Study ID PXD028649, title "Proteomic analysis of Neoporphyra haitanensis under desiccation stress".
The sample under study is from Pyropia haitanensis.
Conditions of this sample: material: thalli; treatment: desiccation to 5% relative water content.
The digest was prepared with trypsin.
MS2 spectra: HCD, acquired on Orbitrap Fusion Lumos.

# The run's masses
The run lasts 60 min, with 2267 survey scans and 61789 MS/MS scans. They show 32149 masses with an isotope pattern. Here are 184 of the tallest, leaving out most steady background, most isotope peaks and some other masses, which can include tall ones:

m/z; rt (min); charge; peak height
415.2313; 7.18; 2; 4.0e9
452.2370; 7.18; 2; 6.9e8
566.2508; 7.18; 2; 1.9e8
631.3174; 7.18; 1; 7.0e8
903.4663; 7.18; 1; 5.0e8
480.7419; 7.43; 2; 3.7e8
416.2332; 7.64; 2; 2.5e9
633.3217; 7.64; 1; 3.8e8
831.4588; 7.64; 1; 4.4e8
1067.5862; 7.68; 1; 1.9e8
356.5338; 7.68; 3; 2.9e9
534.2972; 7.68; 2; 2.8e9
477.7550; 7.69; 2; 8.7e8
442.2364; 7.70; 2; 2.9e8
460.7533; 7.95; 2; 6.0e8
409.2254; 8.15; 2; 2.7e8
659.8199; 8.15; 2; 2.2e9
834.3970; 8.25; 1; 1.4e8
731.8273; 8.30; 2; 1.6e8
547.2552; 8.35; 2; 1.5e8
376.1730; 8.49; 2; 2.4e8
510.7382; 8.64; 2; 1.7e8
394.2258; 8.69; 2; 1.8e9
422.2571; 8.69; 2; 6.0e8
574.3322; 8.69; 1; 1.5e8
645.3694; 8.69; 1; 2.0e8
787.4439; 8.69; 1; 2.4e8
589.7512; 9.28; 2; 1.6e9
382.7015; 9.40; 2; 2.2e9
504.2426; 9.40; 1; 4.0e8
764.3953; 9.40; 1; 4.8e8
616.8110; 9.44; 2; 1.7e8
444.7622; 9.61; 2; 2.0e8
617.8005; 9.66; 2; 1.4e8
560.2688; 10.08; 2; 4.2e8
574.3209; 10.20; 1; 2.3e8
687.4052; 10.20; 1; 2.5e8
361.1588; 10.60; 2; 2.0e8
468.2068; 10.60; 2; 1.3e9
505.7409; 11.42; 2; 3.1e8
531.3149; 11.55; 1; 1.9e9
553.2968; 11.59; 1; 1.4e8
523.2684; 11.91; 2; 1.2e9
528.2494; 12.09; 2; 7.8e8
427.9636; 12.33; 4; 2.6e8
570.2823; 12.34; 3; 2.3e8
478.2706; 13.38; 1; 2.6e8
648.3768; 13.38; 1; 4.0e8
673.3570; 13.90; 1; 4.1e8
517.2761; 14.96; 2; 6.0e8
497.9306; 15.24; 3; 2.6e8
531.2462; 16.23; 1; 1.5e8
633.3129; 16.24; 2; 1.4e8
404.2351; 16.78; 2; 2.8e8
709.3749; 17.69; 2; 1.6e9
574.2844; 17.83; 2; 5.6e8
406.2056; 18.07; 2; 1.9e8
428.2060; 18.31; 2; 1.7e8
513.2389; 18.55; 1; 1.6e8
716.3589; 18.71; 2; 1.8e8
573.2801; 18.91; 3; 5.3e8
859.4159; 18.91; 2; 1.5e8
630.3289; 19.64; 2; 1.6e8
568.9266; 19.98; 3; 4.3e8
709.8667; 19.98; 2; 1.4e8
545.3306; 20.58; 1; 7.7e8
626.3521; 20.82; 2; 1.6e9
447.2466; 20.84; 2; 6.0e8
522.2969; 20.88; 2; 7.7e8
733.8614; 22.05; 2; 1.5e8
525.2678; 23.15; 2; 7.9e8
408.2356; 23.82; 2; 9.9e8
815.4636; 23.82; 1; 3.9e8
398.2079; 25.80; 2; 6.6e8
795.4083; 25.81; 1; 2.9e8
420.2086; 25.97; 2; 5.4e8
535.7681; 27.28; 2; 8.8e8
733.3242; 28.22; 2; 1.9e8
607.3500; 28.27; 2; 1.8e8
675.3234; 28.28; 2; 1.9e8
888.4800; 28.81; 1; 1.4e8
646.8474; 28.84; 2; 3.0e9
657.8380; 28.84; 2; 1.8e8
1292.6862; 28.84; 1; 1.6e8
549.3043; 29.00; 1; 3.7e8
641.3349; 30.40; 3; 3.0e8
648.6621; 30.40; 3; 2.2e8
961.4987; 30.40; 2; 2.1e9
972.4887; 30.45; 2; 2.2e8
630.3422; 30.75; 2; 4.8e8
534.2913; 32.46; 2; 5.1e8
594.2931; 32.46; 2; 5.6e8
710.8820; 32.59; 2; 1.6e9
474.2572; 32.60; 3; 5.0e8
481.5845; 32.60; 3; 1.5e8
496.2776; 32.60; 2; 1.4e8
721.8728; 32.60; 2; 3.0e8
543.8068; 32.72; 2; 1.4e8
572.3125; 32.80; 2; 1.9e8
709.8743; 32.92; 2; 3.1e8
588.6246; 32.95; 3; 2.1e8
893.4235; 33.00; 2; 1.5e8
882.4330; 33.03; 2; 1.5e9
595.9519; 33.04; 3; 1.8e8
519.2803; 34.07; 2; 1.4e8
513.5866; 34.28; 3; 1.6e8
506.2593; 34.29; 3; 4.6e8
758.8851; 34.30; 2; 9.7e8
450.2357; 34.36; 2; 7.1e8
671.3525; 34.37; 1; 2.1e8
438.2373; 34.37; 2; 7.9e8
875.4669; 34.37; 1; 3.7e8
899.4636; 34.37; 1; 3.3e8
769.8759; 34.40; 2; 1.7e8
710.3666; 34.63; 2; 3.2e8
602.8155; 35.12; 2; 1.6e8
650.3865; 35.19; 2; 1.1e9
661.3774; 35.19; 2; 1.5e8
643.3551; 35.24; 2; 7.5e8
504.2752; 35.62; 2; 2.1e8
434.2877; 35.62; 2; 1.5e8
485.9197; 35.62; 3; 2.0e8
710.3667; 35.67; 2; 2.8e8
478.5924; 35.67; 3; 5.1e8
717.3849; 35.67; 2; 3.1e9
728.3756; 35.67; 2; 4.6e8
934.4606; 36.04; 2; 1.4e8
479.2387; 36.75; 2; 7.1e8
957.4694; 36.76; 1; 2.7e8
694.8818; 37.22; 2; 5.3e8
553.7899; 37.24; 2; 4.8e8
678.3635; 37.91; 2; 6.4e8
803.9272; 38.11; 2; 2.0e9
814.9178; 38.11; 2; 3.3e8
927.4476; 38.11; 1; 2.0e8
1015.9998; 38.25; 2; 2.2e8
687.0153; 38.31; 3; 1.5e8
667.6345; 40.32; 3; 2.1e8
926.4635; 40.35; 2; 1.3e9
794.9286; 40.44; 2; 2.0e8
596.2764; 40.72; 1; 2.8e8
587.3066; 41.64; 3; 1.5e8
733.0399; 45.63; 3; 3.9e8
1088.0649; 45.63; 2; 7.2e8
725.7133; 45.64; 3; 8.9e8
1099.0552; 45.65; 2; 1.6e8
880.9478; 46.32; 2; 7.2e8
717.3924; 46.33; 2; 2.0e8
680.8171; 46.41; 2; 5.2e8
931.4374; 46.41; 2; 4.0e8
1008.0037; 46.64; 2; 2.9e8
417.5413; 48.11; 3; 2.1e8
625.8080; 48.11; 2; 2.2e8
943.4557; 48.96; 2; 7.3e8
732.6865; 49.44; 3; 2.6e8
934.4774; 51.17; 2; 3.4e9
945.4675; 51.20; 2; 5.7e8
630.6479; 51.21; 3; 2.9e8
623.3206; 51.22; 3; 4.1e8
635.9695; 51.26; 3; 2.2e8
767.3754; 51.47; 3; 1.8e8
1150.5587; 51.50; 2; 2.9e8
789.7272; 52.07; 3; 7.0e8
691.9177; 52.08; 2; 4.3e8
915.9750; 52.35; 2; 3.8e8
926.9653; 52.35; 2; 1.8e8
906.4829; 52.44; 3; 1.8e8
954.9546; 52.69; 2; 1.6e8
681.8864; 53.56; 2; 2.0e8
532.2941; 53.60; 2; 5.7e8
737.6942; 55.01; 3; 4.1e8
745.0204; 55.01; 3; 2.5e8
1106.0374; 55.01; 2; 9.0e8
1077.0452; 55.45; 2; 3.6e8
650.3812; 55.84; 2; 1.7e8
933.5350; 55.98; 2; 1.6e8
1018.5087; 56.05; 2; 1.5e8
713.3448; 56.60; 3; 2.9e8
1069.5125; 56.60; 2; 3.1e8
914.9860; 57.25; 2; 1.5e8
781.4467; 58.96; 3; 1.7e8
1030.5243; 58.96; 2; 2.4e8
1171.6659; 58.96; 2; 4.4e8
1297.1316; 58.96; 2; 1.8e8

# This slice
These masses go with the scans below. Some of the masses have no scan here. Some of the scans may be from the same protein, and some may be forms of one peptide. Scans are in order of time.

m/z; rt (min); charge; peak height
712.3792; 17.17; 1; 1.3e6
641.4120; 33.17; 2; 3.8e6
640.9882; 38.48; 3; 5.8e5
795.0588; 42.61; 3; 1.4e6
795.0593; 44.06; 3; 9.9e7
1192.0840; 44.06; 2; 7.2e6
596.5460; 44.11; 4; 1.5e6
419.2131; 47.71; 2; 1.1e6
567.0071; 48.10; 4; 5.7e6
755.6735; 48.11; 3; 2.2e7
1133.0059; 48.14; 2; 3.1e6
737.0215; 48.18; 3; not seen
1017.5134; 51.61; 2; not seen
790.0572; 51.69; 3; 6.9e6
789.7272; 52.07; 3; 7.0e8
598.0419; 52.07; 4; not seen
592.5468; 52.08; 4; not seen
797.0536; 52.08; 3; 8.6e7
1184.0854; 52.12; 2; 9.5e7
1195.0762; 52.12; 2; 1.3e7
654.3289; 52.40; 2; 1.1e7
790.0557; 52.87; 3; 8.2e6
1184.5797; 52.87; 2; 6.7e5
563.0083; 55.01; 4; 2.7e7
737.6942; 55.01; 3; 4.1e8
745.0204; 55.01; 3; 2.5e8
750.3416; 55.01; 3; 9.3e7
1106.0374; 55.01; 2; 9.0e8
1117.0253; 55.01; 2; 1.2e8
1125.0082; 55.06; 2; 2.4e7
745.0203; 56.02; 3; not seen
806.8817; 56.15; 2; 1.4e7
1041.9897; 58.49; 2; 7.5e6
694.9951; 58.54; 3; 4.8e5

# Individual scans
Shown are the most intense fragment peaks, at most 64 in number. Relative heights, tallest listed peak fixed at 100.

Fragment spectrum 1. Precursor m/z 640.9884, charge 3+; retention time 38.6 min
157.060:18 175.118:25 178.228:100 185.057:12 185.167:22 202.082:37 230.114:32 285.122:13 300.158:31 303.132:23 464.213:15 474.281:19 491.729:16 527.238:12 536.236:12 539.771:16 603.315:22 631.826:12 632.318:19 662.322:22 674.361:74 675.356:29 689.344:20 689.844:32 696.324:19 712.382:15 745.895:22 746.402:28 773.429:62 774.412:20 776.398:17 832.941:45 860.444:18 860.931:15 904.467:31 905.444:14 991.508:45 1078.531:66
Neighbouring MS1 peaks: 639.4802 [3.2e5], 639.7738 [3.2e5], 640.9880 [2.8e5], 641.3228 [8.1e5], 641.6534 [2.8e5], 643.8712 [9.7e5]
Putative IDs:
1. SNTQLDALSSMVAEGNKR (99%)
Assigned peaks: 175.118 is y1; 474.281 is y4; 603.315 is y5; 674.361 is y6; 773.429 is y7; 904.467 is y8; 991.508 is y9; 1078.531 is y10; 539.771 is y10(2+); 631.826 is y12(2+); 689.344 is y13(2+); 745.895 is y14(2+); 860.444 is y16(2+); 202.082 is b2; 303.132 is b3; 185.057 is b2-NH3; 285.122 is b3-H2O; 527.238 is b5-NH3; 230.114 is internal TQ; 300.158 is internal LDA; 689.844 is y13(2+) 13C; 746.402 is y14(2+) 13C

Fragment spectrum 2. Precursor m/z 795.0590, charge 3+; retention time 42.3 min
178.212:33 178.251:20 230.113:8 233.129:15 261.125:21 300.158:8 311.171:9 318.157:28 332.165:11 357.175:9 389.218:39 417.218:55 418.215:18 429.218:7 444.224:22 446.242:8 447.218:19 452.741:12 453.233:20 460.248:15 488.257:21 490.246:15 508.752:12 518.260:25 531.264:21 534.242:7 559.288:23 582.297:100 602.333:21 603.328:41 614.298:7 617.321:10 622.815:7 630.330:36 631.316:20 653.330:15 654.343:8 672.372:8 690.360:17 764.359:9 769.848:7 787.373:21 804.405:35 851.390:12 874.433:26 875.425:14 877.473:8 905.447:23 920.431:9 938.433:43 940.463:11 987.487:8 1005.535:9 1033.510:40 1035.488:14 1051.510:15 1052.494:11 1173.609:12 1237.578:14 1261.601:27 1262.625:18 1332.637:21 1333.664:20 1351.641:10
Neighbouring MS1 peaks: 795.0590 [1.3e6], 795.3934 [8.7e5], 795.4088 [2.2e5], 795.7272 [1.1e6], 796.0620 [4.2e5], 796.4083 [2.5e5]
Putative IDs:
1. RGEFLSNTQLDALSSM(+15.99)VAEGNK (99%)
Assigned peaks: 447.218 is y4; 518.260 is y5; 617.321 is y6; 764.359 is y7; 851.390 is y8; 938.433 is y9; 1051.510 is y10; 1237.578 is y12; 490.246 is b4; 603.328 is b5; 690.360 is b6; 804.405 is b7; 905.447 is b8; 453.233 is b8(2+); 1033.510 is b9; 1261.601 is b11; 631.316 is b11(2+); 1332.637 is b12; 300.158 is y6-H2O(2+); 874.433 is y9-CH4SO; 920.431 is y9-H2O; 787.373 is b7-NH3; 444.224 is b8-H2O(2+); 508.752 is b9-NH3(2+); 875.425 is b16-NH3(2+); 230.113 is internal TQ; 357.175 is internal QLD

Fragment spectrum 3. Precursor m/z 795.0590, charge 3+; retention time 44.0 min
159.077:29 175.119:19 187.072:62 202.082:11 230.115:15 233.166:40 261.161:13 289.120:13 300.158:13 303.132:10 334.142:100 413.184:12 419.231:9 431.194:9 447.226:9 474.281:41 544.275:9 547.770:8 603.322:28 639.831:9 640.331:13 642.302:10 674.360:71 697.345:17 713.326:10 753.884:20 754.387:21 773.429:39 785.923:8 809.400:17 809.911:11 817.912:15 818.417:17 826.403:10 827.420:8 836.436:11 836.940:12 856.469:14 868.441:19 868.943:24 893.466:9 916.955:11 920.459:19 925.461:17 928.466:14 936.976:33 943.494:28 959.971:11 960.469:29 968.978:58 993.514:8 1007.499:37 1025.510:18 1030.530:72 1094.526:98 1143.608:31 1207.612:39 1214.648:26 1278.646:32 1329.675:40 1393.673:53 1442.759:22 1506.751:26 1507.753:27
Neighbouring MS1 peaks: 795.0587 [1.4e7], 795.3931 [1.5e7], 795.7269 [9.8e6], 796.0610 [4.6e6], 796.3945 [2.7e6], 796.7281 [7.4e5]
Against scan 1, this peptide measures about 462.21 Da heavier. Shared peaks include that scan's y1, y4, y5, y6 and y7.
Putative IDs:
1. GEFLSNTQLDALSSM(+15.99)VAEGNKR (99%)
Assigned peaks: 175.119 is y1; 474.281 is y4; 603.322 is y5; 674.360 is y6; 773.429 is y7; 920.459 is y8; 1007.499 is y9; 1094.526 is y10; 547.770 is y10(2+); 1207.612 is y11; 1278.646 is y12; 639.831 is y12(2+); 1393.673 is y13; 697.345 is y13(2+); 1506.751 is y14; 753.884 is y14(2+); 817.912 is y15(2+); 868.441 is y16(2+); 925.461 is y17(2+); 968.978 is y18(2+); 1025.510 is y19(2+); 187.072 is b2; 334.142 is b3; 447.226 is b4; 856.469 is y8-CH4SO; 943.494 is y9-CH4SO; 1030.530 is y10-CH4SO; 1143.608 is y11-CH4SO; 1214.648 is y12-CH4SO; 1329.675 is y13-CH4SO; 1442.759 is y14-CH4SO; 809.400 is y15-NH3(2+); 836.436 is y16-CH4SO(2+); 893.466 is y17-CH4SO(2+); 916.955 is y17-NH3(2+); 936.976 is y18-CH4SO(2+); 959.971 is y18-H2O(2+); 960.469 is y18-NH3(2+); 993.514 is y19-CH4SO(2+); 159.077 is a2; 419.231 is a4; 202.082 is internal SN; 230.115 is internal TQ; 233.166 is internal FL-CO; 261.161 is internal FL; 300.158 is internal LDA; 303.132 is internal SNT; 640.331 is y12(2+) 13C; 754.387 is y14(2+) 13C; 818.417 is y15(2+) 13C; 836.940 is y16-CH4SO(2+) 13C; 868.943 is y16(2+) 13C; 1507.753 is y14 13C

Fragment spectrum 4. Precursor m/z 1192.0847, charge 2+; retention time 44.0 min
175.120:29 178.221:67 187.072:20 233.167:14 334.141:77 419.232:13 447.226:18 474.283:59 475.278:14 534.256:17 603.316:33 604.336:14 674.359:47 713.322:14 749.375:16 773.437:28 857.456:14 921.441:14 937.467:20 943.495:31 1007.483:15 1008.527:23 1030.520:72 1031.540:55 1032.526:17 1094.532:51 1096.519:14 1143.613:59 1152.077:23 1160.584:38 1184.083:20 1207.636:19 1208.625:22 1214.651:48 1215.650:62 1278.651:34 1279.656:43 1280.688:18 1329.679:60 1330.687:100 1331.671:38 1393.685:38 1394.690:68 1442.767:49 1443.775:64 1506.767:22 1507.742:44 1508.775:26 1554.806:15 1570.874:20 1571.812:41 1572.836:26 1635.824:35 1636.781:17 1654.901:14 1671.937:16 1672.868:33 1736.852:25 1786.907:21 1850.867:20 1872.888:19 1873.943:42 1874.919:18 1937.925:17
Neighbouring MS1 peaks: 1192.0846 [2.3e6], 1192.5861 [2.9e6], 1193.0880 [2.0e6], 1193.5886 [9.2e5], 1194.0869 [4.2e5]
The same neutral mass as scan 3, at another charge and at about the same time. Recurring here: scan 3's y5, y6, y7, y9, y10, y12, y13 and y14.
Putative IDs:
1. GEFLSNTQLDALSSM(+15.99)VAEGNKR (99%)
Assigned peaks: 175.120 is y1; 474.283 is y4; 603.316 is y5; 674.359 is y6; 773.437 is y7; 1007.483 is y9; 1094.532 is y10; 1278.651 is y12; 1393.685 is y13; 1506.767 is y14; 187.072 is b2; 334.141 is b3; 447.226 is b4; 534.256 is b5; 943.495 is y9-CH4SO; 1143.613 is y11-CH4SO; 1214.651 is y12-CH4SO; 1329.679 is y13-CH4SO; 1442.767 is y14-CH4SO; 1096.519 is b21-NH3(2+); 419.232 is a4; 1215.650 is y12-CH4SO 13C; 1279.656 is y12 13C; 1443.775 is y14-CH4SO 13C

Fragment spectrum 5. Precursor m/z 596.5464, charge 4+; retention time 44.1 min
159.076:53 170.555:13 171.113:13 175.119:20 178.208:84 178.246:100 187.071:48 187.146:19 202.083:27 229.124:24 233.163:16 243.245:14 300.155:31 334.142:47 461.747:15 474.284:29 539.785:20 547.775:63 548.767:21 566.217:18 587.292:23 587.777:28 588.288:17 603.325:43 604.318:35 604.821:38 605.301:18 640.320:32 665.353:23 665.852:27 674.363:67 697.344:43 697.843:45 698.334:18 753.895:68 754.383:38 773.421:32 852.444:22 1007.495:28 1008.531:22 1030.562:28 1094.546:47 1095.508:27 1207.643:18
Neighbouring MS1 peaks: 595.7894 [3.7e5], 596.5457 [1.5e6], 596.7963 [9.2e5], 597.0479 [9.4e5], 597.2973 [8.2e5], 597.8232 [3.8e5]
The same neutral mass as scan 3, at another charge and at about the same time. Shared peaks include scan 3's y5, y6, y7, y9, y10, y10(2+), y13(2+) and y14(2+).
Putative IDs:
1. GEFLSNTQLDALSSM(+15.99)VAEGNKR (99%)
Assigned peaks: 175.119 is y1; 474.284 is y4; 603.325 is y5; 674.363 is y6; 773.421 is y7; 1007.495 is y9; 1094.546 is y10; 547.775 is y10(2+); 604.318 is y11(2+); 697.344 is y13(2+); 753.895 is y14(2+); 187.071 is b2; 334.142 is b3; 159.076 is a2; 171.113 is internal VA; 202.083 is internal SN; 300.155 is internal LDA; 604.821 is y11(2+) 13C; 697.843 is y13(2+) 13C

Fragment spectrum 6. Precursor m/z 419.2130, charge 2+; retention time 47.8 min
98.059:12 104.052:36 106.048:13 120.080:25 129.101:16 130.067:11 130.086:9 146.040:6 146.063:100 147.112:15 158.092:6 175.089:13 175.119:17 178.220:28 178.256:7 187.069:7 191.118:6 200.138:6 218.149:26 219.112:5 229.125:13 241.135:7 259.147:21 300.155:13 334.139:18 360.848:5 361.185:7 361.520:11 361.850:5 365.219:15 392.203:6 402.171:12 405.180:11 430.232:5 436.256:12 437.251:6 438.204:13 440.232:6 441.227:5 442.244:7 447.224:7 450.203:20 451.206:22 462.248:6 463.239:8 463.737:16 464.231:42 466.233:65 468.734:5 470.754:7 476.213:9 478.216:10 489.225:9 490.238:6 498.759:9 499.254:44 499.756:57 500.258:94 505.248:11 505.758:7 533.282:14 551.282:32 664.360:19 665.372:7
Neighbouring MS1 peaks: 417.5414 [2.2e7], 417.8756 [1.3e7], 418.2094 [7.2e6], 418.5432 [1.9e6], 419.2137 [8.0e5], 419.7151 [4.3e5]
Putative IDs:
1. (+42.01)-MLDAFAK (99%)
Assigned peaks: 147.112 is y1; 218.149 is y2; 365.219 is y3; 436.256 is y4; 551.282 is y5; 664.360 is y6; 402.171 is b3; 129.101 is y1-H2O; 130.086 is y1-NH3; 200.138 is y2-H2O; 146.063 is a1; 259.147 is a2; 300.155 is internal LDA; 334.139 is internal DAF; 447.224 is internal LDAF; 104.052 is M immonium; 120.080 is F immonium

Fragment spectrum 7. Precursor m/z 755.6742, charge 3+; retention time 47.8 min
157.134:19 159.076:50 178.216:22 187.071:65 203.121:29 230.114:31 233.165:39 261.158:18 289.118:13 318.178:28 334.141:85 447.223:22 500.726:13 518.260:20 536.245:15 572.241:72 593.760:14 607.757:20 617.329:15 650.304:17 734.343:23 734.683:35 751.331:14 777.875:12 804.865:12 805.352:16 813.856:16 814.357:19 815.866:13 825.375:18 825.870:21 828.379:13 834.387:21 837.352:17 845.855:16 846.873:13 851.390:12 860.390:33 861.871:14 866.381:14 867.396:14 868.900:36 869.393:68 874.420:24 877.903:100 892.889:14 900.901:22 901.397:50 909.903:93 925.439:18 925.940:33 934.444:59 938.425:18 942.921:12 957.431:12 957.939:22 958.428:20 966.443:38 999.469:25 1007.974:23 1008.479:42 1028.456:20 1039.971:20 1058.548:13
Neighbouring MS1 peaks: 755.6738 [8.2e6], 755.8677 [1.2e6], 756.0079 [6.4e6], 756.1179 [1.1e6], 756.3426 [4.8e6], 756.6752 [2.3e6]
Against scan 4, this peptide measures about 118.15 Da lighter. The peaks in common include that scan's b2, b3 and b4.
Putative IDs:
1. GEFLSNTQLDALSSM(+15.99)VAEGNK + a calcium ion in place of two protons (+37.947 Da) (site open) (90%)
Assigned peaks: 261.158 is y2; 318.178 is y3; 518.260 is y5; 617.329 is y6; 851.390 is y8; 938.425 is y9; 866.381 is y16(2+); 909.903 is y17(2+); 966.443 is y18(2+); 1039.971 is y19(2+); 187.071 is b2; 334.141 is b3; 447.223 is b4; 1058.548 is y11-CH4SO; 834.387 is y16-CH4SO(2+); 877.903 is y17-CH4SO(2+); 900.901 is y17-H2O(2+); 901.397 is y17-NH3(2+); 934.444 is y18-CH4SO(2+); 957.431 is y18-H2O(2+); 957.939 is y18-NH3(2+); 1007.974 is y19-CH4SO(2+); 860.390 is b8-NH3; 159.076 is a2; 734.343 is parent-CH4SO(3+); 734.683 is parent-CH4SO(3+) 13C; 1008.479 is y19-CH4SO(2+) 13C

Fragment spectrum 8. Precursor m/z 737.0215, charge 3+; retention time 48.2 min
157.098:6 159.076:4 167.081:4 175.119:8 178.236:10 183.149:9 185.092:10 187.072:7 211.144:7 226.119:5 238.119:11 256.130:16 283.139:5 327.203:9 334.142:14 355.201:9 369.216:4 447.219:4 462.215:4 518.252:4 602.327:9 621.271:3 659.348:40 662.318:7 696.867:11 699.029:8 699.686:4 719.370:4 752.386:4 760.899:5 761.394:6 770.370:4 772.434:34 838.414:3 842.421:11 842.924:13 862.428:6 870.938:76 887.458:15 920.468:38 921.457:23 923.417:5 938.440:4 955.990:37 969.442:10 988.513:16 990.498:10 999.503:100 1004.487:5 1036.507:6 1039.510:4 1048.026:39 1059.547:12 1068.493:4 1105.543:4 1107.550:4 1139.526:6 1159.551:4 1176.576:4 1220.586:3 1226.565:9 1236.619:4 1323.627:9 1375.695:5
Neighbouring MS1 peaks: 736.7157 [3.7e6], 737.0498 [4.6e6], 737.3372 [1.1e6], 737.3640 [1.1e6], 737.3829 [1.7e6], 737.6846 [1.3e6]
Putative IDs: no reliable match

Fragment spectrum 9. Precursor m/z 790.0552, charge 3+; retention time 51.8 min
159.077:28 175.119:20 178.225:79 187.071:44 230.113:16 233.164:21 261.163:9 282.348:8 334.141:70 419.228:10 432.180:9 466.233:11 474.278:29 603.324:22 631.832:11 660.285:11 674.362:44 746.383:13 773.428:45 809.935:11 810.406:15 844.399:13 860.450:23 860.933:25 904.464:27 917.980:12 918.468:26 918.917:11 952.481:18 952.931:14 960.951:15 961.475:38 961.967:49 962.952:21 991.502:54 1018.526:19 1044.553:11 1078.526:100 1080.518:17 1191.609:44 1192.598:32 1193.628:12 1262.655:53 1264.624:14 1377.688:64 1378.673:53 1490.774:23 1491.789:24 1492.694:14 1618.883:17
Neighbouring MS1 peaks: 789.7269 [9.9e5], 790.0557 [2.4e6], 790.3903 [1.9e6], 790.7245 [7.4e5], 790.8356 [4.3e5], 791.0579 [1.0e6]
Compared with scan 4, this peptide measures about 15.01 Da lighter. Recurring here: that scan's b2, b3, y1, y4, y5, y6 and y7.
Putative IDs:
1. GEFLSNTQ(+0.98)LDALSSMVAEGNKR (75%)
2. GEFLSN(+0.98)TQLDALSSMVAEGNKR (15%)
Assigned peaks for the leading candidate: 175.119 is y1; 474.278 is y4; 603.324 is y5; 674.362 is y6; 773.428 is y7; 904.464 is y8; 991.502 is y9; 1078.526 is y10; 1191.609 is y11; 1262.655 is y12; 631.832 is y12(2+); 1377.688 is y13; 1490.774 is y14; 810.406 is y15(2+); 860.933 is y16(2+); 961.475 is y18(2+); 187.071 is b2; 334.141 is b3; 952.481 is y18-H2O(2+); 159.077 is a2; 1491.789 is y14 13C

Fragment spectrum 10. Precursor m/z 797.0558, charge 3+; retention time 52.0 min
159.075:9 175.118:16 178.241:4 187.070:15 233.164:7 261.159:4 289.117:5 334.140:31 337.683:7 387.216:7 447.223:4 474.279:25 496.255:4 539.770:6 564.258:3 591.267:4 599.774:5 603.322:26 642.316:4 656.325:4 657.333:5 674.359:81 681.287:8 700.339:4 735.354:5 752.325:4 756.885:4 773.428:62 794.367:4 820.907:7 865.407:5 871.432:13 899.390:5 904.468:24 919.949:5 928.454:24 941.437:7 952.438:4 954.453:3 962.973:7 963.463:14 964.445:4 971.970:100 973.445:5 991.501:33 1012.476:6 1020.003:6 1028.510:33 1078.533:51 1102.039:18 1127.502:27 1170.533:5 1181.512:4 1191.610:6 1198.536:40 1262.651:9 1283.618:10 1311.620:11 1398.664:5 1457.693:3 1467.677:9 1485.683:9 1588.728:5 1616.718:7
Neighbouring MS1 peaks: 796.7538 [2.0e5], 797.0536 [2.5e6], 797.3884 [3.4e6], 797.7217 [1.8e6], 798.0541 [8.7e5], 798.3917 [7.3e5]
Against scan 5, the neutral mass is about 5.99 Da heavier. Recurring here: that scan's b2, b3, y1, y4, y5, y6 and y7. Moved by the same mass, divided by the ion's charge: that scan's y13(2+) to 700.339, y14(2+) to 756.885.
Putative IDs:
1. GEFLSNTQLDALSSMVAEGNKR with a sodium ion in place of a proton (+21.982 Da); the site is not settled (90%)
Assigned peaks: 175.118 is y1; 474.279 is y4; 603.322 is y5; 674.359 is y6; 337.683 is y6(2+); 773.428 is y7; 387.216 is y7(2+); 904.468 is y8; 991.501 is y9; 496.255 is y9(2+); 1078.533 is y10; 539.770 is y10(2+); 1191.610 is y11; 1262.651 is y12; 700.339 is y13(2+); 756.885 is y14(2+); 820.907 is y15(2+); 871.432 is y16(2+); 928.454 is y17(2+); 971.970 is y18(2+); 1028.510 is y19(2+); 1102.039 is y20(2+); 187.070 is b2; 334.140 is b3; 447.223 is b4; 1127.502 is b10; 1198.536 is b11; 1311.620 is b12; 1398.664 is b13; 1485.683 is b14; 1616.718 is b15; 657.333 is y6-NH3; 919.949 is y17-NH3(2+); 962.973 is y18-H2O(2+); 963.463 is y18-NH3(2+); 1020.003 is y19-NH3(2+); 1181.512 is b11-NH3; 1467.677 is b14-H2O; 159.075 is a2; 1283.618 is a12; 1457.693 is a14; 1588.728 is a15; 233.164 is internal FL-CO; 261.159 is internal FL

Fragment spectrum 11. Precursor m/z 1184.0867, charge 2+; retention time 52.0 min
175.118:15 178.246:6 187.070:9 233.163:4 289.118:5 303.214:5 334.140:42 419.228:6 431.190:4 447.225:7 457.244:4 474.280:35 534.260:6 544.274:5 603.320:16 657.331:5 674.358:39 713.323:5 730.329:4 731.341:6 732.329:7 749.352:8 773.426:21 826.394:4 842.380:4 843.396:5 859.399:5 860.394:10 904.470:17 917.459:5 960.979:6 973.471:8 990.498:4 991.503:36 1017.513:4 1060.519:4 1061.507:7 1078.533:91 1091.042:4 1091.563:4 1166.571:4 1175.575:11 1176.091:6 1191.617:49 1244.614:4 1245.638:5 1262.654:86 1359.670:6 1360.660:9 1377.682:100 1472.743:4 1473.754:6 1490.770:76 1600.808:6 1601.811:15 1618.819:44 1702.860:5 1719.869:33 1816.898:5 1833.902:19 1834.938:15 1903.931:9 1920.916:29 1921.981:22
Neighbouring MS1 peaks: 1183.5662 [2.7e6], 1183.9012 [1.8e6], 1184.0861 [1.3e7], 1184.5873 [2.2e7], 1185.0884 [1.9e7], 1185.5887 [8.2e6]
Compared with scan 4, the neutral mass is about 16.00 Da lighter. Shared peaks include scan 4's b3, b4, b5, y1, y4, y5, y6 and y7. Shifted by that mass: that scan's y9 to 991.503, y10 to 1078.533, y12 to 1262.654, y13 to 1377.682, y14 to 1490.770.
Putative IDs:
1. GEFLSNTQLDALSSMVAEGNKR (99%)
Assigned peaks: 175.118 is y1; 303.214 is y2; 474.280 is y4; 603.320 is y5; 674.358 is y6; 773.426 is y7; 904.470 is y8; 991.503 is y9; 1078.533 is y10; 1191.617 is y11; 1262.654 is y12; 1377.682 is y13; 1490.770 is y14; 1618.819 is y15; 1719.869 is y16; 1833.902 is y17; 917.459 is y17(2+); 960.979 is y18(2+); 1017.513 is y19(2+); 1091.042 is y20(2+); 187.070 is b2; 334.140 is b3; 447.225 is b4; 534.260 is b5; 749.352 is b7; 990.498 is b9; 457.244 is y4-NH3; 657.331 is y6-NH3; 1060.519 is y10-H2O; 1061.507 is y10-NH3; 1245.638 is y12-NH3; 1359.670 is y13-H2O; 1360.660 is y13-NH3; 1472.743 is y14-H2O; 1473.754 is y14-NH3; 1600.808 is y15-H2O; 1601.811 is y15-NH3; 1702.860 is y16-NH3; 1816.898 is y17-NH3; 1903.931 is y18-NH3; 731.341 is b7-H2O; 732.329 is b7-NH3; 859.399 is b8-H2O; 973.471 is b9-NH3; 419.228 is a4; 1175.575 is parent-NH3(2+); 431.190 is internal SNTQ

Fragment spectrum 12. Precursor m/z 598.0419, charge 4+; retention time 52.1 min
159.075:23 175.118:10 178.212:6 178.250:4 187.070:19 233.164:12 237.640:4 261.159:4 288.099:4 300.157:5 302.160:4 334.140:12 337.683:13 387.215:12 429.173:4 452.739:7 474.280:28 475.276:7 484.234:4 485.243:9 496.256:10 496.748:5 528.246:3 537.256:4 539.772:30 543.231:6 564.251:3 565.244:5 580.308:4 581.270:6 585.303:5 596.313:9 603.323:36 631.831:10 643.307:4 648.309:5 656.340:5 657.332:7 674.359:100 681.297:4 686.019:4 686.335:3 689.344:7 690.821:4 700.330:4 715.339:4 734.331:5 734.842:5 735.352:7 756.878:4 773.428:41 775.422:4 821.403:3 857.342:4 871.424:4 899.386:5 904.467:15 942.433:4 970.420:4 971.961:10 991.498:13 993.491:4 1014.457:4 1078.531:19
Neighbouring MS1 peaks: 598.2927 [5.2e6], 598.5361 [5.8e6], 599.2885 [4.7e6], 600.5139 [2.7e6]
The same neutral mass as scan 10, at another charge and at about the same time. The peaks in common include that scan's y9, y9(2+), y10, y10(2+), y13(2+), y14(2+), y16(2+) and y18(2+).
Putative IDs:
1. GEFLSNTQLDALSSMVAEGNKR with a sodium ion in place of a proton (+21.982 Da); the site is not settled (90%)
Assigned peaks: 175.118 is y1; 474.280 is y4; 237.640 is y4(2+); 603.323 is y5; 302.160 is y5(2+); 674.359 is y6; 337.683 is y6(2+); 773.428 is y7; 387.215 is y7(2+); 904.467 is y8; 452.739 is y8(2+); 991.498 is y9; 496.256 is y9(2+); 1078.531 is y10; 539.772 is y10(2+); 596.313 is y11(2+); 631.831 is y12(2+); 700.330 is y13(2+); 756.878 is y14(2+); 871.424 is y16(2+); 971.961 is y18(2+); 686.019 is y19(3+); 187.070 is b2; 334.140 is b3; 648.309 is b6; 585.303 is y5-H2O; 656.340 is y6-H2O; 657.332 is y6-NH3; 159.075 is a2; 233.164 is internal FL-CO; 261.159 is internal FL; 300.157 is internal VAE

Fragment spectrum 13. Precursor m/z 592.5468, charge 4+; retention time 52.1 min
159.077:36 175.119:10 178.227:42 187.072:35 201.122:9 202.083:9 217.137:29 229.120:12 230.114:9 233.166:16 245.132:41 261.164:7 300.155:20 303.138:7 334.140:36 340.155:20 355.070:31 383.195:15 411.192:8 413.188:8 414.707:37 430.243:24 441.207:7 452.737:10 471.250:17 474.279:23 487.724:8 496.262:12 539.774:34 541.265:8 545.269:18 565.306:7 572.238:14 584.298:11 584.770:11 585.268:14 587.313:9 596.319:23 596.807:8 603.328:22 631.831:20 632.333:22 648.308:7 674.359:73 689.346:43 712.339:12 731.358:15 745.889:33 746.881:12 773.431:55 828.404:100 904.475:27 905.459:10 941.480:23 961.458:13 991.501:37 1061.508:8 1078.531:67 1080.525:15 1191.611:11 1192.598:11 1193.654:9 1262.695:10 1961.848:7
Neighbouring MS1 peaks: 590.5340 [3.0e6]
The same neutral mass as scan 11, in a different charge state and at about the same time. Recurring here: that scan's y4, y5, y6, y7, y8, y9, y10 and y11.
Putative IDs:
1. GEFLSNTQLDALSSMVAEGNKR (99%)
Assigned peaks: 175.119 is y1; 474.279 is y4; 603.328 is y5; 674.359 is y6; 773.431 is y7; 904.475 is y8; 452.737 is y8(2+); 991.501 is y9; 496.262 is y9(2+); 1078.531 is y10; 539.774 is y10(2+); 1191.611 is y11; 596.319 is y11(2+); 631.831 is y12(2+); 689.346 is y13(2+); 745.889 is y14(2+); 187.072 is b2; 334.140 is b3; 648.308 is b6; 1061.508 is y10-NH3; 587.313 is y11-H2O(2+); 159.077 is a2; 201.122 is internal LS; 202.083 is internal SN; 229.120 is internal LD; 230.114 is internal TQ; 300.155 is internal LDA; 632.333 is y12(2+) 13C

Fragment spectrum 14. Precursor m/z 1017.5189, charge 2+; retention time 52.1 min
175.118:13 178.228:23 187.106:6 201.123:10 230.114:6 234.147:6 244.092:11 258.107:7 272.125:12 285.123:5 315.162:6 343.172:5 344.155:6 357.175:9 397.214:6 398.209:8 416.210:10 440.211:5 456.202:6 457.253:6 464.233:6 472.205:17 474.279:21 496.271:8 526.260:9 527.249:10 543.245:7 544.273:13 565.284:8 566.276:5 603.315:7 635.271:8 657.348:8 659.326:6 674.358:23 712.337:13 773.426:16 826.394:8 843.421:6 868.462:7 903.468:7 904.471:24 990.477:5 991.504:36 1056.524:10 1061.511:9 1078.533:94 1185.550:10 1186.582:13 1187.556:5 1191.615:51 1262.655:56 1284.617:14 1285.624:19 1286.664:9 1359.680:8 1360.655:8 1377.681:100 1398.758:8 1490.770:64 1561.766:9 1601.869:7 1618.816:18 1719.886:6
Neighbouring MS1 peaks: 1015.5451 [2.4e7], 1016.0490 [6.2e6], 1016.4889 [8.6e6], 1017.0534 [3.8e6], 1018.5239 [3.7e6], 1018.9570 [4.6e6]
Relative to scan 1, this peptide measures about 113.08 Da heavier. The peaks in common include scan 1's y1, y4, y5, y6, y7, y8, y9 and y10. Shifted by that mass: scan 1's b2 to 315.162 (b3 here), b3 to 416.210 (b4 here).
Putative IDs:
1. LSNTQLDALSSMVAEGNKR (99%)
Assigned peaks: 175.118 is y1; 474.279 is y4; 603.315 is y5; 674.358 is y6; 773.426 is y7; 904.471 is y8; 991.504 is y9; 1078.533 is y10; 1191.615 is y11; 1262.655 is y12; 1377.681 is y13; 1490.770 is y14; 1618.816 is y15; 1719.886 is y16; 201.123 is b2; 315.162 is b3; 416.210 is b4; 544.273 is b5; 657.348 is b6; 843.421 is b8; 1360.655 is b13; 457.253 is y4-NH3; 1061.511 is y10-NH3; 1359.680 is y13-H2O; 398.209 is b4-H2O; 526.260 is b5-H2O; 527.249 is b5-NH3; 826.394 is b8-NH3; 230.114 is internal TQ; 258.107 is internal AEG; 344.155 is internal NTQ; 357.175 is internal QLD

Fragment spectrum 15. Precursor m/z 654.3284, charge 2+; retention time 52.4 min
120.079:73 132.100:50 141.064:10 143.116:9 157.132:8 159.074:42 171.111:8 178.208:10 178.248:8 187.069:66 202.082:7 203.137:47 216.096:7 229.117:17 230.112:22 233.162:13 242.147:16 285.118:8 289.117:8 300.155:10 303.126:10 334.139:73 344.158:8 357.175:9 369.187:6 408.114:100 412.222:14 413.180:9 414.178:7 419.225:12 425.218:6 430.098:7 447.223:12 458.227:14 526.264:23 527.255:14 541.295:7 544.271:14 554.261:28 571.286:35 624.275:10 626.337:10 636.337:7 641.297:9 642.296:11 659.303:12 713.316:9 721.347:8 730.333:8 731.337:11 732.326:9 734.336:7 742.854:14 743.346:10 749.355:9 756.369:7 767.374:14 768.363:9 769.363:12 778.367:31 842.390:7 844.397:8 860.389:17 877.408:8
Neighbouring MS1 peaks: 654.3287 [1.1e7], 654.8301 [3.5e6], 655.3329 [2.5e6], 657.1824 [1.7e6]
Relative to scan 13, the neutral mass is about 1059.52 Da lighter. Recurring here: that scan's b2 and b3. Moved by the same mass: scan 13's y11 to 132.100 (y1 here).
Putative IDs:
1. GEFLSNTQLDAL (99%)
Assigned peaks: 132.100 is y1; 203.137 is y2; 187.069 is b2; 334.139 is b3; 447.223 is b4; 749.355 is b7; 877.408 is b8; 300.155 is y3-H2O; 541.295 is y5-H2O; 844.397 is y8-NH3; 731.337 is b7-H2O; 732.326 is b7-NH3; 860.389 is b8-NH3; 159.074 is a2; 419.225 is a4; 721.347 is a7; 344.158 is internal NTQ; 357.175 is internal QLD; 458.227 is internal TQLD; 120.079 is F immonium

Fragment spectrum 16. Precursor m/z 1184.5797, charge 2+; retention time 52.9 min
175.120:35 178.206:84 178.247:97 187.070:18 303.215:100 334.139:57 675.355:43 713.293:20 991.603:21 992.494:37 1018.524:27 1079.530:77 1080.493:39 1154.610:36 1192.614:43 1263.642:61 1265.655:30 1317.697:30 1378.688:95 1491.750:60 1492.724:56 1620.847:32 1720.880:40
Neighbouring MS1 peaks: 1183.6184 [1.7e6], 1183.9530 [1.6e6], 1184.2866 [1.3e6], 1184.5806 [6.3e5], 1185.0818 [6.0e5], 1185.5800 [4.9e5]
Compared with scan 11, this peptide measures about 0.99 Da heavier. Recurring here: that scan's b2, b3, y1 and y2. Shifted by that mass: that scan's y6 to 675.355, y9 to 992.494, y10 to 1079.530, y11 to 1192.614, y12 to 1263.642.
Putative IDs:
1. GEFLSNTQLDALSSMVAEGN(+0.98)KR (98%)
Assigned peaks: 175.120 is y1; 303.215 is y2; 675.355 is y6; 992.494 is y9; 1079.530 is y10; 1192.614 is y11; 1263.642 is y12; 1378.688 is y13; 1491.750 is y14; 1720.880 is y16; 187.070 is b2; 334.139 is b3

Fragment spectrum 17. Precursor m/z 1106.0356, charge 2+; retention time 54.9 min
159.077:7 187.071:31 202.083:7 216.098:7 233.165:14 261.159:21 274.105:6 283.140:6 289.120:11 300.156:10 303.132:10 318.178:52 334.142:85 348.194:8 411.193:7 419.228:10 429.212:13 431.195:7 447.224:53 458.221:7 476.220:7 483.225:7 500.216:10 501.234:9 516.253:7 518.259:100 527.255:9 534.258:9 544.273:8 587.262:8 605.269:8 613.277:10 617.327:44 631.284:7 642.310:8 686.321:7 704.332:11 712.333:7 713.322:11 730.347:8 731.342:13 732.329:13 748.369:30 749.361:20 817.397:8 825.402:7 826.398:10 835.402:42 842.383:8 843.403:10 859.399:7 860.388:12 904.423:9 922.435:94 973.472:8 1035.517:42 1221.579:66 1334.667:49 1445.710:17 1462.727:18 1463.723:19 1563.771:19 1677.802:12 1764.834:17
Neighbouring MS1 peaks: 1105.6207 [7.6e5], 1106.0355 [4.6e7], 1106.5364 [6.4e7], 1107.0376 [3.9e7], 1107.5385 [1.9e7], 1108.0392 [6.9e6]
Compared with scan 13, this peptide measures about 156.10 Da lighter. The peaks in common include that scan's b2 and b3. Shifted by that mass: that scan's y4 to 318.178 (y3 here), y6 to 518.259 (y5 here), y7 to 617.327 (y6 here), y8 to 748.369 (y7 here), y9 to 835.402 (y8 here).
Putative IDs:
1. GEFLSNTQLDALSSMVAEGNK (99%)
Assigned peaks: 261.159 is y2; 318.178 is y3; 518.259 is y5; 617.327 is y6; 748.369 is y7; 835.402 is y8; 922.435 is y9; 1035.517 is y10; 1221.579 is y12; 1334.667 is y13; 1462.727 is y14; 1563.771 is y15; 187.071 is b2; 334.142 is b3; 447.224 is b4; 534.258 is b5; 501.234 is y5-NH3; 817.397 is y8-H2O; 904.423 is y9-H2O; 429.212 is b4-H2O; 516.253 is b5-H2O; 731.342 is b7-H2O; 732.329 is b7-NH3; 859.399 is b8-H2O; 860.388 is b8-NH3; 973.472 is b9-NH3; 1445.710 is b14-H2O; 159.077 is a2; 419.228 is a4; 202.083 is internal SN; 216.098 is internal NT; 300.156 is internal LDA; 303.132 is internal SNT; 348.194 is internal FLS; 431.195 is internal MVAE; 1463.723 is y14 13C

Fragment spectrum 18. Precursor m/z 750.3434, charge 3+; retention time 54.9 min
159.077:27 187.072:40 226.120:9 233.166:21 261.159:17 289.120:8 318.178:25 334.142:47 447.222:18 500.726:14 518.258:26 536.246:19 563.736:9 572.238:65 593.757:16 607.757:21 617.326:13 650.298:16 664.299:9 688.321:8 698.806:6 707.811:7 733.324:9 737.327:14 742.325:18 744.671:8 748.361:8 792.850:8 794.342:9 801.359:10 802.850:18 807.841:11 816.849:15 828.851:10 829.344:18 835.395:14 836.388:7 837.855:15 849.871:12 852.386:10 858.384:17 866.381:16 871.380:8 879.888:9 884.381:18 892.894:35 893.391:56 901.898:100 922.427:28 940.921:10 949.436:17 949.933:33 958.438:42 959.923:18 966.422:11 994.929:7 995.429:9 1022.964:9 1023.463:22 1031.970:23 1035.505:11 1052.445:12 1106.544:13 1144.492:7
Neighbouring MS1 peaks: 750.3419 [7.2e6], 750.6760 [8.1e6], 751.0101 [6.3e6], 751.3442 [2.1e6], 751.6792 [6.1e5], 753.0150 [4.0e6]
Against scan 17, this peptide measures about 37.95 Da heavier. Shared peaks include that scan's y2, y3, y5, y6, y7, y8, y9 and y10.
Putative IDs:
1. GEFLSNTQLDALSSMVAEGNK plus a potassium ion in place of a proton (+37.956 Da), site not determined (90%)
Assigned peaks: 261.159 is y2; 318.178 is y3; 518.258 is y5; 617.326 is y6; 748.361 is y7; 835.395 is y8; 922.427 is y9; 1035.505 is y10; 1106.544 is y11; 801.359 is y15(2+); 858.384 is y16(2+); 901.898 is y17(2+); 958.438 is y18(2+); 1031.970 is y19(2+); 688.321 is y19(3+); 187.072 is b2; 334.142 is b3; 447.222 is b4; 742.325 is y14-NH3(2+); 792.850 is y15-NH3(2+); 849.871 is y16-NH3(2+); 892.894 is y17-H2O(2+); 893.391 is y17-NH3(2+); 949.436 is y18-H2O(2+); 949.933 is y18-NH3(2+); 1022.964 is y19-H2O(2+); 1023.463 is y19-NH3(2+); 159.077 is a2; 744.671 is parent-NH3(3+)

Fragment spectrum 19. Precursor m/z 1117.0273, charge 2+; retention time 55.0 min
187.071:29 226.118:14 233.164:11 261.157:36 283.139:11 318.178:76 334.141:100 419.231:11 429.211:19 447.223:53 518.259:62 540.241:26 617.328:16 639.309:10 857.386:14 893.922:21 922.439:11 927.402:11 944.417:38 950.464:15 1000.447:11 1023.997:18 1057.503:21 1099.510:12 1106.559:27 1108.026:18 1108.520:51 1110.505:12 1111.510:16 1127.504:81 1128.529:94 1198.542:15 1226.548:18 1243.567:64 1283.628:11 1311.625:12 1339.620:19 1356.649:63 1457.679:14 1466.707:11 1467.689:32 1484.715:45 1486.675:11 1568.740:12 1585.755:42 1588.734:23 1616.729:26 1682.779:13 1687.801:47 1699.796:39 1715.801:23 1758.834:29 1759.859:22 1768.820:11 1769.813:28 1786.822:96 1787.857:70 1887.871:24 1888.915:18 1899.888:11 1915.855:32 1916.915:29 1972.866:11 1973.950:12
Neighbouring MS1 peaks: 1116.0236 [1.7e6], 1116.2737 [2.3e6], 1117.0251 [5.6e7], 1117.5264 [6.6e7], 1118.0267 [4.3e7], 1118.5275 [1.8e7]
Relative to scan 17, the neutral mass is about 21.98 Da heavier. Recurring here: scan 17's b2, b3, b4, y2, y3, y5, y6 and y9. Shifted by that mass: that scan's y12 to 1243.567, y13 to 1356.649, y14 to 1484.715, y15 to 1585.755.
Putative IDs:
1. GEFLSNTQLDALSSMVAEGNK with a sodium ion in place of a proton (+21.982 Da); the site is not settled (90%)
Assigned peaks: 261.157 is y2; 318.178 is y3; 518.259 is y5; 617.328 is y6; 922.439 is y9; 1106.559 is y11; 1243.567 is y12; 1356.649 is y13; 1484.715 is y14; 1585.755 is y15; 1699.796 is y16; 893.922 is y17(2+); 950.464 is y18(2+); 1023.997 is y19(2+); 187.071 is b2; 334.141 is b3; 447.223 is b4; 1127.504 is b10; 1198.542 is b11; 1311.625 is b12; 1616.729 is b15; 1715.801 is b16; 1786.822 is b17; 1915.855 is b18; 1226.548 is y12-NH3; 1339.620 is y13-NH3; 1466.707 is y14-H2O; 1568.740 is y15-NH3; 1682.779 is y16-NH3; 429.211 is b4-H2O; 1467.689 is b14-H2O; 1768.820 is b17-H2O; 1769.813 is b17-NH3; 419.231 is a4; 1099.510 is a10; 1283.628 is a12; 1588.734 is a15; 1687.801 is a16; 1758.834 is a17; 1108.026 is parent-H2O(2+); 1108.520 is parent-NH3(2+)

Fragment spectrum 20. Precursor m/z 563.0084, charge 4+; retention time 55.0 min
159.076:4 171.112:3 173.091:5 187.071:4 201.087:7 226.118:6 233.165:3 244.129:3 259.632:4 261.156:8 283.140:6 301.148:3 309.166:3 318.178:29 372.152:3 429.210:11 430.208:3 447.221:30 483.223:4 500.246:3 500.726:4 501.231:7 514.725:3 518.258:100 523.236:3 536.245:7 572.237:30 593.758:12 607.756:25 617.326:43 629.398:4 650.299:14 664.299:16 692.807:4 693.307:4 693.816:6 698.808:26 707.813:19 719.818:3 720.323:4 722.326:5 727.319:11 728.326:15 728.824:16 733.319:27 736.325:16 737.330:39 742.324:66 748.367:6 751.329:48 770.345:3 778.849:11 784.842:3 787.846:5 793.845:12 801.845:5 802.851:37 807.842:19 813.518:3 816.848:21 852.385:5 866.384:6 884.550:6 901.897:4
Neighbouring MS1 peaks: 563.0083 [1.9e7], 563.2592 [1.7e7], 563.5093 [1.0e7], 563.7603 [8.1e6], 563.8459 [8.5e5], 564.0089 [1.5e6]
Putative IDs:
1. GEFLSNTQLDALSSMVAEGNK plus a calcium ion in place of two protons (+37.947 Da), site not determined (40%)
2. something else (60%)
Assigned peaks: 261.156 is y2; 318.178 is y3; 518.258 is y5; 259.632 is y5(2+); 617.326 is y6; 309.166 is y6(2+); 748.367 is y7; 901.897 is y17(2+); 187.071 is b2; 447.221 is b4; 244.129 is y2-NH3; 301.148 is y3-NH3; 500.246 is y5-H2O; 501.231 is y5-NH3; 742.324 is y14-NH3(2+); 429.210 is b4-H2O; 159.076 is a2; 372.152 is internal AEGN

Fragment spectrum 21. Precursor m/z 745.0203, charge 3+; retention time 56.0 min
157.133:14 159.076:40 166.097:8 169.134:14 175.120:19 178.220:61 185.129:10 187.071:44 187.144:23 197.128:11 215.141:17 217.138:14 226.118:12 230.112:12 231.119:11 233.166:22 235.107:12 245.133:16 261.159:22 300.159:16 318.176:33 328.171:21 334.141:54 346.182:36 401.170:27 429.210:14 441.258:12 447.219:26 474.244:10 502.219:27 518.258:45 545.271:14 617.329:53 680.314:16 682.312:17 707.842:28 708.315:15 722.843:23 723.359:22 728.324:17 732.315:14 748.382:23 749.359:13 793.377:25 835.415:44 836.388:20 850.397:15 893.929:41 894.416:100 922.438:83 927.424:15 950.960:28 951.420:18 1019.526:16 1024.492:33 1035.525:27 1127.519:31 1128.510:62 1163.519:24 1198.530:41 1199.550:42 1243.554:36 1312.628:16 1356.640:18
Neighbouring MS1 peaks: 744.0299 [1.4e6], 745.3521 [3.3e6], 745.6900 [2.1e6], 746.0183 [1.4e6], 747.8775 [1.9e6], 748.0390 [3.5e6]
Same neutral mass as scan 19, at another charge. The peaks in common include that scan's y2, y3, y5, y6, y9, y12, y13 and y17(2+).
Putative IDs:
1. GEFLSNTQLDALSSMVAEGNK with a sodium ion in place of a proton (+21.982 Da); the site is not settled (90%)
Assigned peaks: 261.159 is y2; 318.176 is y3; 518.258 is y5; 617.329 is y6; 922.438 is y9; 1035.525 is y10; 1243.554 is y12; 1356.640 is y13; 793.377 is y15(2+); 850.397 is y16(2+); 893.929 is y17(2+); 187.071 is b2; 334.141 is b3; 447.219 is b4; 749.359 is b7; 1127.519 is b10; 1198.530 is b11; 300.159 is y6-H2O(2+); 545.271 is y11-NH3(2+); 429.210 is b4-H2O; 732.315 is b7-NH3; 159.076 is a2; 157.133 is internal AL-CO; 185.129 is internal AL; 231.119 is internal MV

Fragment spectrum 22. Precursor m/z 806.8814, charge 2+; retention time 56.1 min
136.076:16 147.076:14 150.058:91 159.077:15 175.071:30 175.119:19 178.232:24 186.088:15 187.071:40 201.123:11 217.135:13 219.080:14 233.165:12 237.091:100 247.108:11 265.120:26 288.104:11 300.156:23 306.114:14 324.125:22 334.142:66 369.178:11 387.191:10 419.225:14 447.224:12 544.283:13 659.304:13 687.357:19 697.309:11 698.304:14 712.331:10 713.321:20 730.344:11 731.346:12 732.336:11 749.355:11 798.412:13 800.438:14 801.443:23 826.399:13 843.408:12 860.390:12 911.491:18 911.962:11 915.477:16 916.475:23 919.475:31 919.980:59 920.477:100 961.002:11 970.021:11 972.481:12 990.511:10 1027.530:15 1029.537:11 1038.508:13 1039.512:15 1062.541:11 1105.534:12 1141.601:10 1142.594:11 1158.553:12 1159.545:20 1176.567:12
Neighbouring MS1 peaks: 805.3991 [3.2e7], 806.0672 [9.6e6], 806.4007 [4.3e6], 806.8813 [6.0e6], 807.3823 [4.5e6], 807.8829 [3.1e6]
Against scan 15, this peptide measures about 305.11 Da heavier. Shared peaks include scan 15's b2, b3, b4 and b7.
Putative IDs:
1. GEFLSNTQLDALSSM (99%)
Assigned peaks: 150.058 is y1; 237.091 is y2; 324.125 is y3; 187.071 is b2; 334.142 is b3; 447.224 is b4; 749.355 is b7; 990.511 is b9; 1105.534 is b10; 1176.567 is b11; 219.080 is y2-H2O; 306.114 is y3-H2O; 731.346 is b7-H2O; 732.336 is b7-NH3; 860.390 is b8-NH3; 972.481 is b9-H2O; 1158.553 is b11-H2O; 1159.545 is b11-NH3; 159.077 is a2; 300.156 is internal LDA; 387.191 is internal DALS

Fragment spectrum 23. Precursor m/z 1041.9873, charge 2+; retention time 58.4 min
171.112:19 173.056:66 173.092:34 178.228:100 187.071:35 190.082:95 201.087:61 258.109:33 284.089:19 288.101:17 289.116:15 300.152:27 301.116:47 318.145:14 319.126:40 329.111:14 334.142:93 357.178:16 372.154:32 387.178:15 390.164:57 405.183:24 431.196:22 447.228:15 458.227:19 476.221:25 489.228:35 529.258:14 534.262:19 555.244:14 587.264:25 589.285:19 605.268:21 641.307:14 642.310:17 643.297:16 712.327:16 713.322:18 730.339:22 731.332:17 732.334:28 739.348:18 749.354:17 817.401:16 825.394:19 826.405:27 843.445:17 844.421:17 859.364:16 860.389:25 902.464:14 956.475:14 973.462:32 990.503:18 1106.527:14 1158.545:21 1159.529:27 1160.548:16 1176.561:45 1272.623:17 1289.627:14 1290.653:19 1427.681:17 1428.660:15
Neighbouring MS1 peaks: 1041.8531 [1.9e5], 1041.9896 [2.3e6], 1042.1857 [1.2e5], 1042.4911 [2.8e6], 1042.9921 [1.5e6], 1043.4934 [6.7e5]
Against scan 17, this peptide measures about 128.10 Da lighter. The peaks in common include that scan's b2, b3, b4 and b5. Shifted by that mass: scan 17's y3 to 190.082 (y2 here), y5 to 390.164 (y4 here), y6 to 489.228 (y5 here).
Putative IDs:
1. GEFLSNTQLDALSSMVAEGN (99%)
Assigned peaks: 190.082 is y2; 319.126 is y3; 390.164 is y4; 489.228 is y5; 187.071 is b2; 334.142 is b3; 447.228 is b4; 534.262 is b5; 749.354 is b7; 990.503 is b9; 1176.561 is b11; 1289.627 is b12; 173.056 is y2-NH3; 301.116 is y3-H2O; 372.154 is y4-H2O; 731.332 is b7-H2O; 732.334 is b7-NH3; 860.389 is b8-NH3; 973.462 is b9-NH3; 1158.545 is b11-H2O; 1159.529 is b11-NH3; 1272.623 is b12-NH3; 171.112 is internal VA; 173.092 is internal AE-CO; 201.087 is internal AE; 258.109 is internal AEG; 357.178 is internal QLD; 405.183 is internal SSMV; 431.196 is internal MVAE; 458.227 is internal TQLD

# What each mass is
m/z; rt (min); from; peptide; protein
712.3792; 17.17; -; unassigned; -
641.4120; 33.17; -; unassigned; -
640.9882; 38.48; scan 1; SNTQLDALSSMVAEGNKR; cpcB
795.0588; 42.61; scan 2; RGEFLSNTQLDALSSM(+15.99)VAEGNK; cpcB
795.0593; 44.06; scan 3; GEFLSNTQLDALSSM(+15.99)VAEGNKR; cpcB
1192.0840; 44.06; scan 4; GEFLSNTQLDALSSM(+15.99)VAEGNKR; cpcB
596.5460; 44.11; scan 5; GEFLSNTQLDALSSM(+15.99)VAEGNKR; cpcB
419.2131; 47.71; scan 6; (+42.01)-MLDAFAK; cpcB
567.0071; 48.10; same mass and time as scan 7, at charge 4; GEFLSNTQLDALSSM(+15.99)VAEGNK plus a calcium ion in place of two protons (+37.947 Da), site not determined; cpcB
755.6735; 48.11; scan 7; GEFLSNTQLDALSSM(+15.99)VAEGNK with a calcium ion in place of two protons (+37.947 Da); the site is not settled; cpcB
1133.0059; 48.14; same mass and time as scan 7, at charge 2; GEFLSNTQLDALSSM(+15.99)VAEGNK with a calcium ion in place of two protons (+37.947 Da); the site is not settled; cpcB
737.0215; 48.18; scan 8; unassigned; -
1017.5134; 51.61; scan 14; LSNTQLDALSSMVAEGNKR; cpcB
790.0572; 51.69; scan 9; GEFLSNTQ(+0.98)LDALSSMVAEGNKR (site uncertain); cpcB
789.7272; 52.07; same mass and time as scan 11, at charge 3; GEFLSNTQLDALSSMVAEGNKR; cpcB
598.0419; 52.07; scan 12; GEFLSNTQLDALSSMVAEGNKR, carrying a sodium ion in place of a proton (+21.982 Da) at an undetermined site; cpcB
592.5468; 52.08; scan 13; GEFLSNTQLDALSSMVAEGNKR; cpcB
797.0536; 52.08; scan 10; GEFLSNTQLDALSSMVAEGNKR with a sodium ion in place of a proton (+21.982 Da); the site is not settled; cpcB
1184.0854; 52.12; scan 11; GEFLSNTQLDALSSMVAEGNKR; cpcB
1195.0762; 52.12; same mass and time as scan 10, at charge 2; GEFLSNTQLDALSSMVAEGNKR and a sodium ion in place of a proton (+21.982 Da), position not fixed by the fragments; cpcB
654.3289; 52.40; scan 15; GEFLSNTQLDAL; cpcB
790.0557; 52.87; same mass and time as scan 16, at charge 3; GEFLSNTQLDALSSMVAEGN(+0.98)KR; cpcB
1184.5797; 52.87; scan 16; GEFLSNTQLDALSSMVAEGN(+0.98)KR; cpcB
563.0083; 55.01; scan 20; GEFLSNTQLDALSSMVAEGNK + a calcium ion in place of two protons (+37.947 Da) (site open) (only a guess); cpcB, if the peptide is right
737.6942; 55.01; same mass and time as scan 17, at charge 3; GEFLSNTQLDALSSMVAEGNK; cpcB
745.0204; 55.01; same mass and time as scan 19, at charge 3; GEFLSNTQLDALSSMVAEGNK + a sodium ion in place of a proton (+21.982 Da) (site open); cpcB
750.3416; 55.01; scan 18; GEFLSNTQLDALSSMVAEGNK plus a potassium ion in place of a proton (+37.956 Da), site not determined; cpcB
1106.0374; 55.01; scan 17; GEFLSNTQLDALSSMVAEGNK; cpcB
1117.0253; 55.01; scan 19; GEFLSNTQLDALSSMVAEGNK plus a sodium ion in place of a proton (+21.982 Da), site not determined; cpcB
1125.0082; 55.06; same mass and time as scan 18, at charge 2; GEFLSNTQLDALSSMVAEGNK + a potassium ion in place of a proton (+37.956 Da) (site open); cpcB
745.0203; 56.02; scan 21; GEFLSNTQLDALSSMVAEGNK plus a sodium ion in place of a proton (+21.982 Da), site not determined; cpcB
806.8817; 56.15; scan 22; GEFLSNTQLDALSSM; cpcB
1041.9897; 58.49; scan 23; GEFLSNTQLDALSSMVAEGN; cpcB
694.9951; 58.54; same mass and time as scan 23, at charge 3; GEFLSNTQLDALSSMVAEGN; cpcB

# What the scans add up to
- Scans 1, 2, 3, 4, 5, 6, 7, 9, 10, 11, 12, 13, 14, 15, 16, 17, 18, 19, 21, 22 and 23: 9 peptides of C-phycocyanin beta chain (cpcB, Q1XDB0, Pyropia yezoensis). These scans cover residues 1-7 and 15-37 of its 172 residues. Scan 20 may belong here too.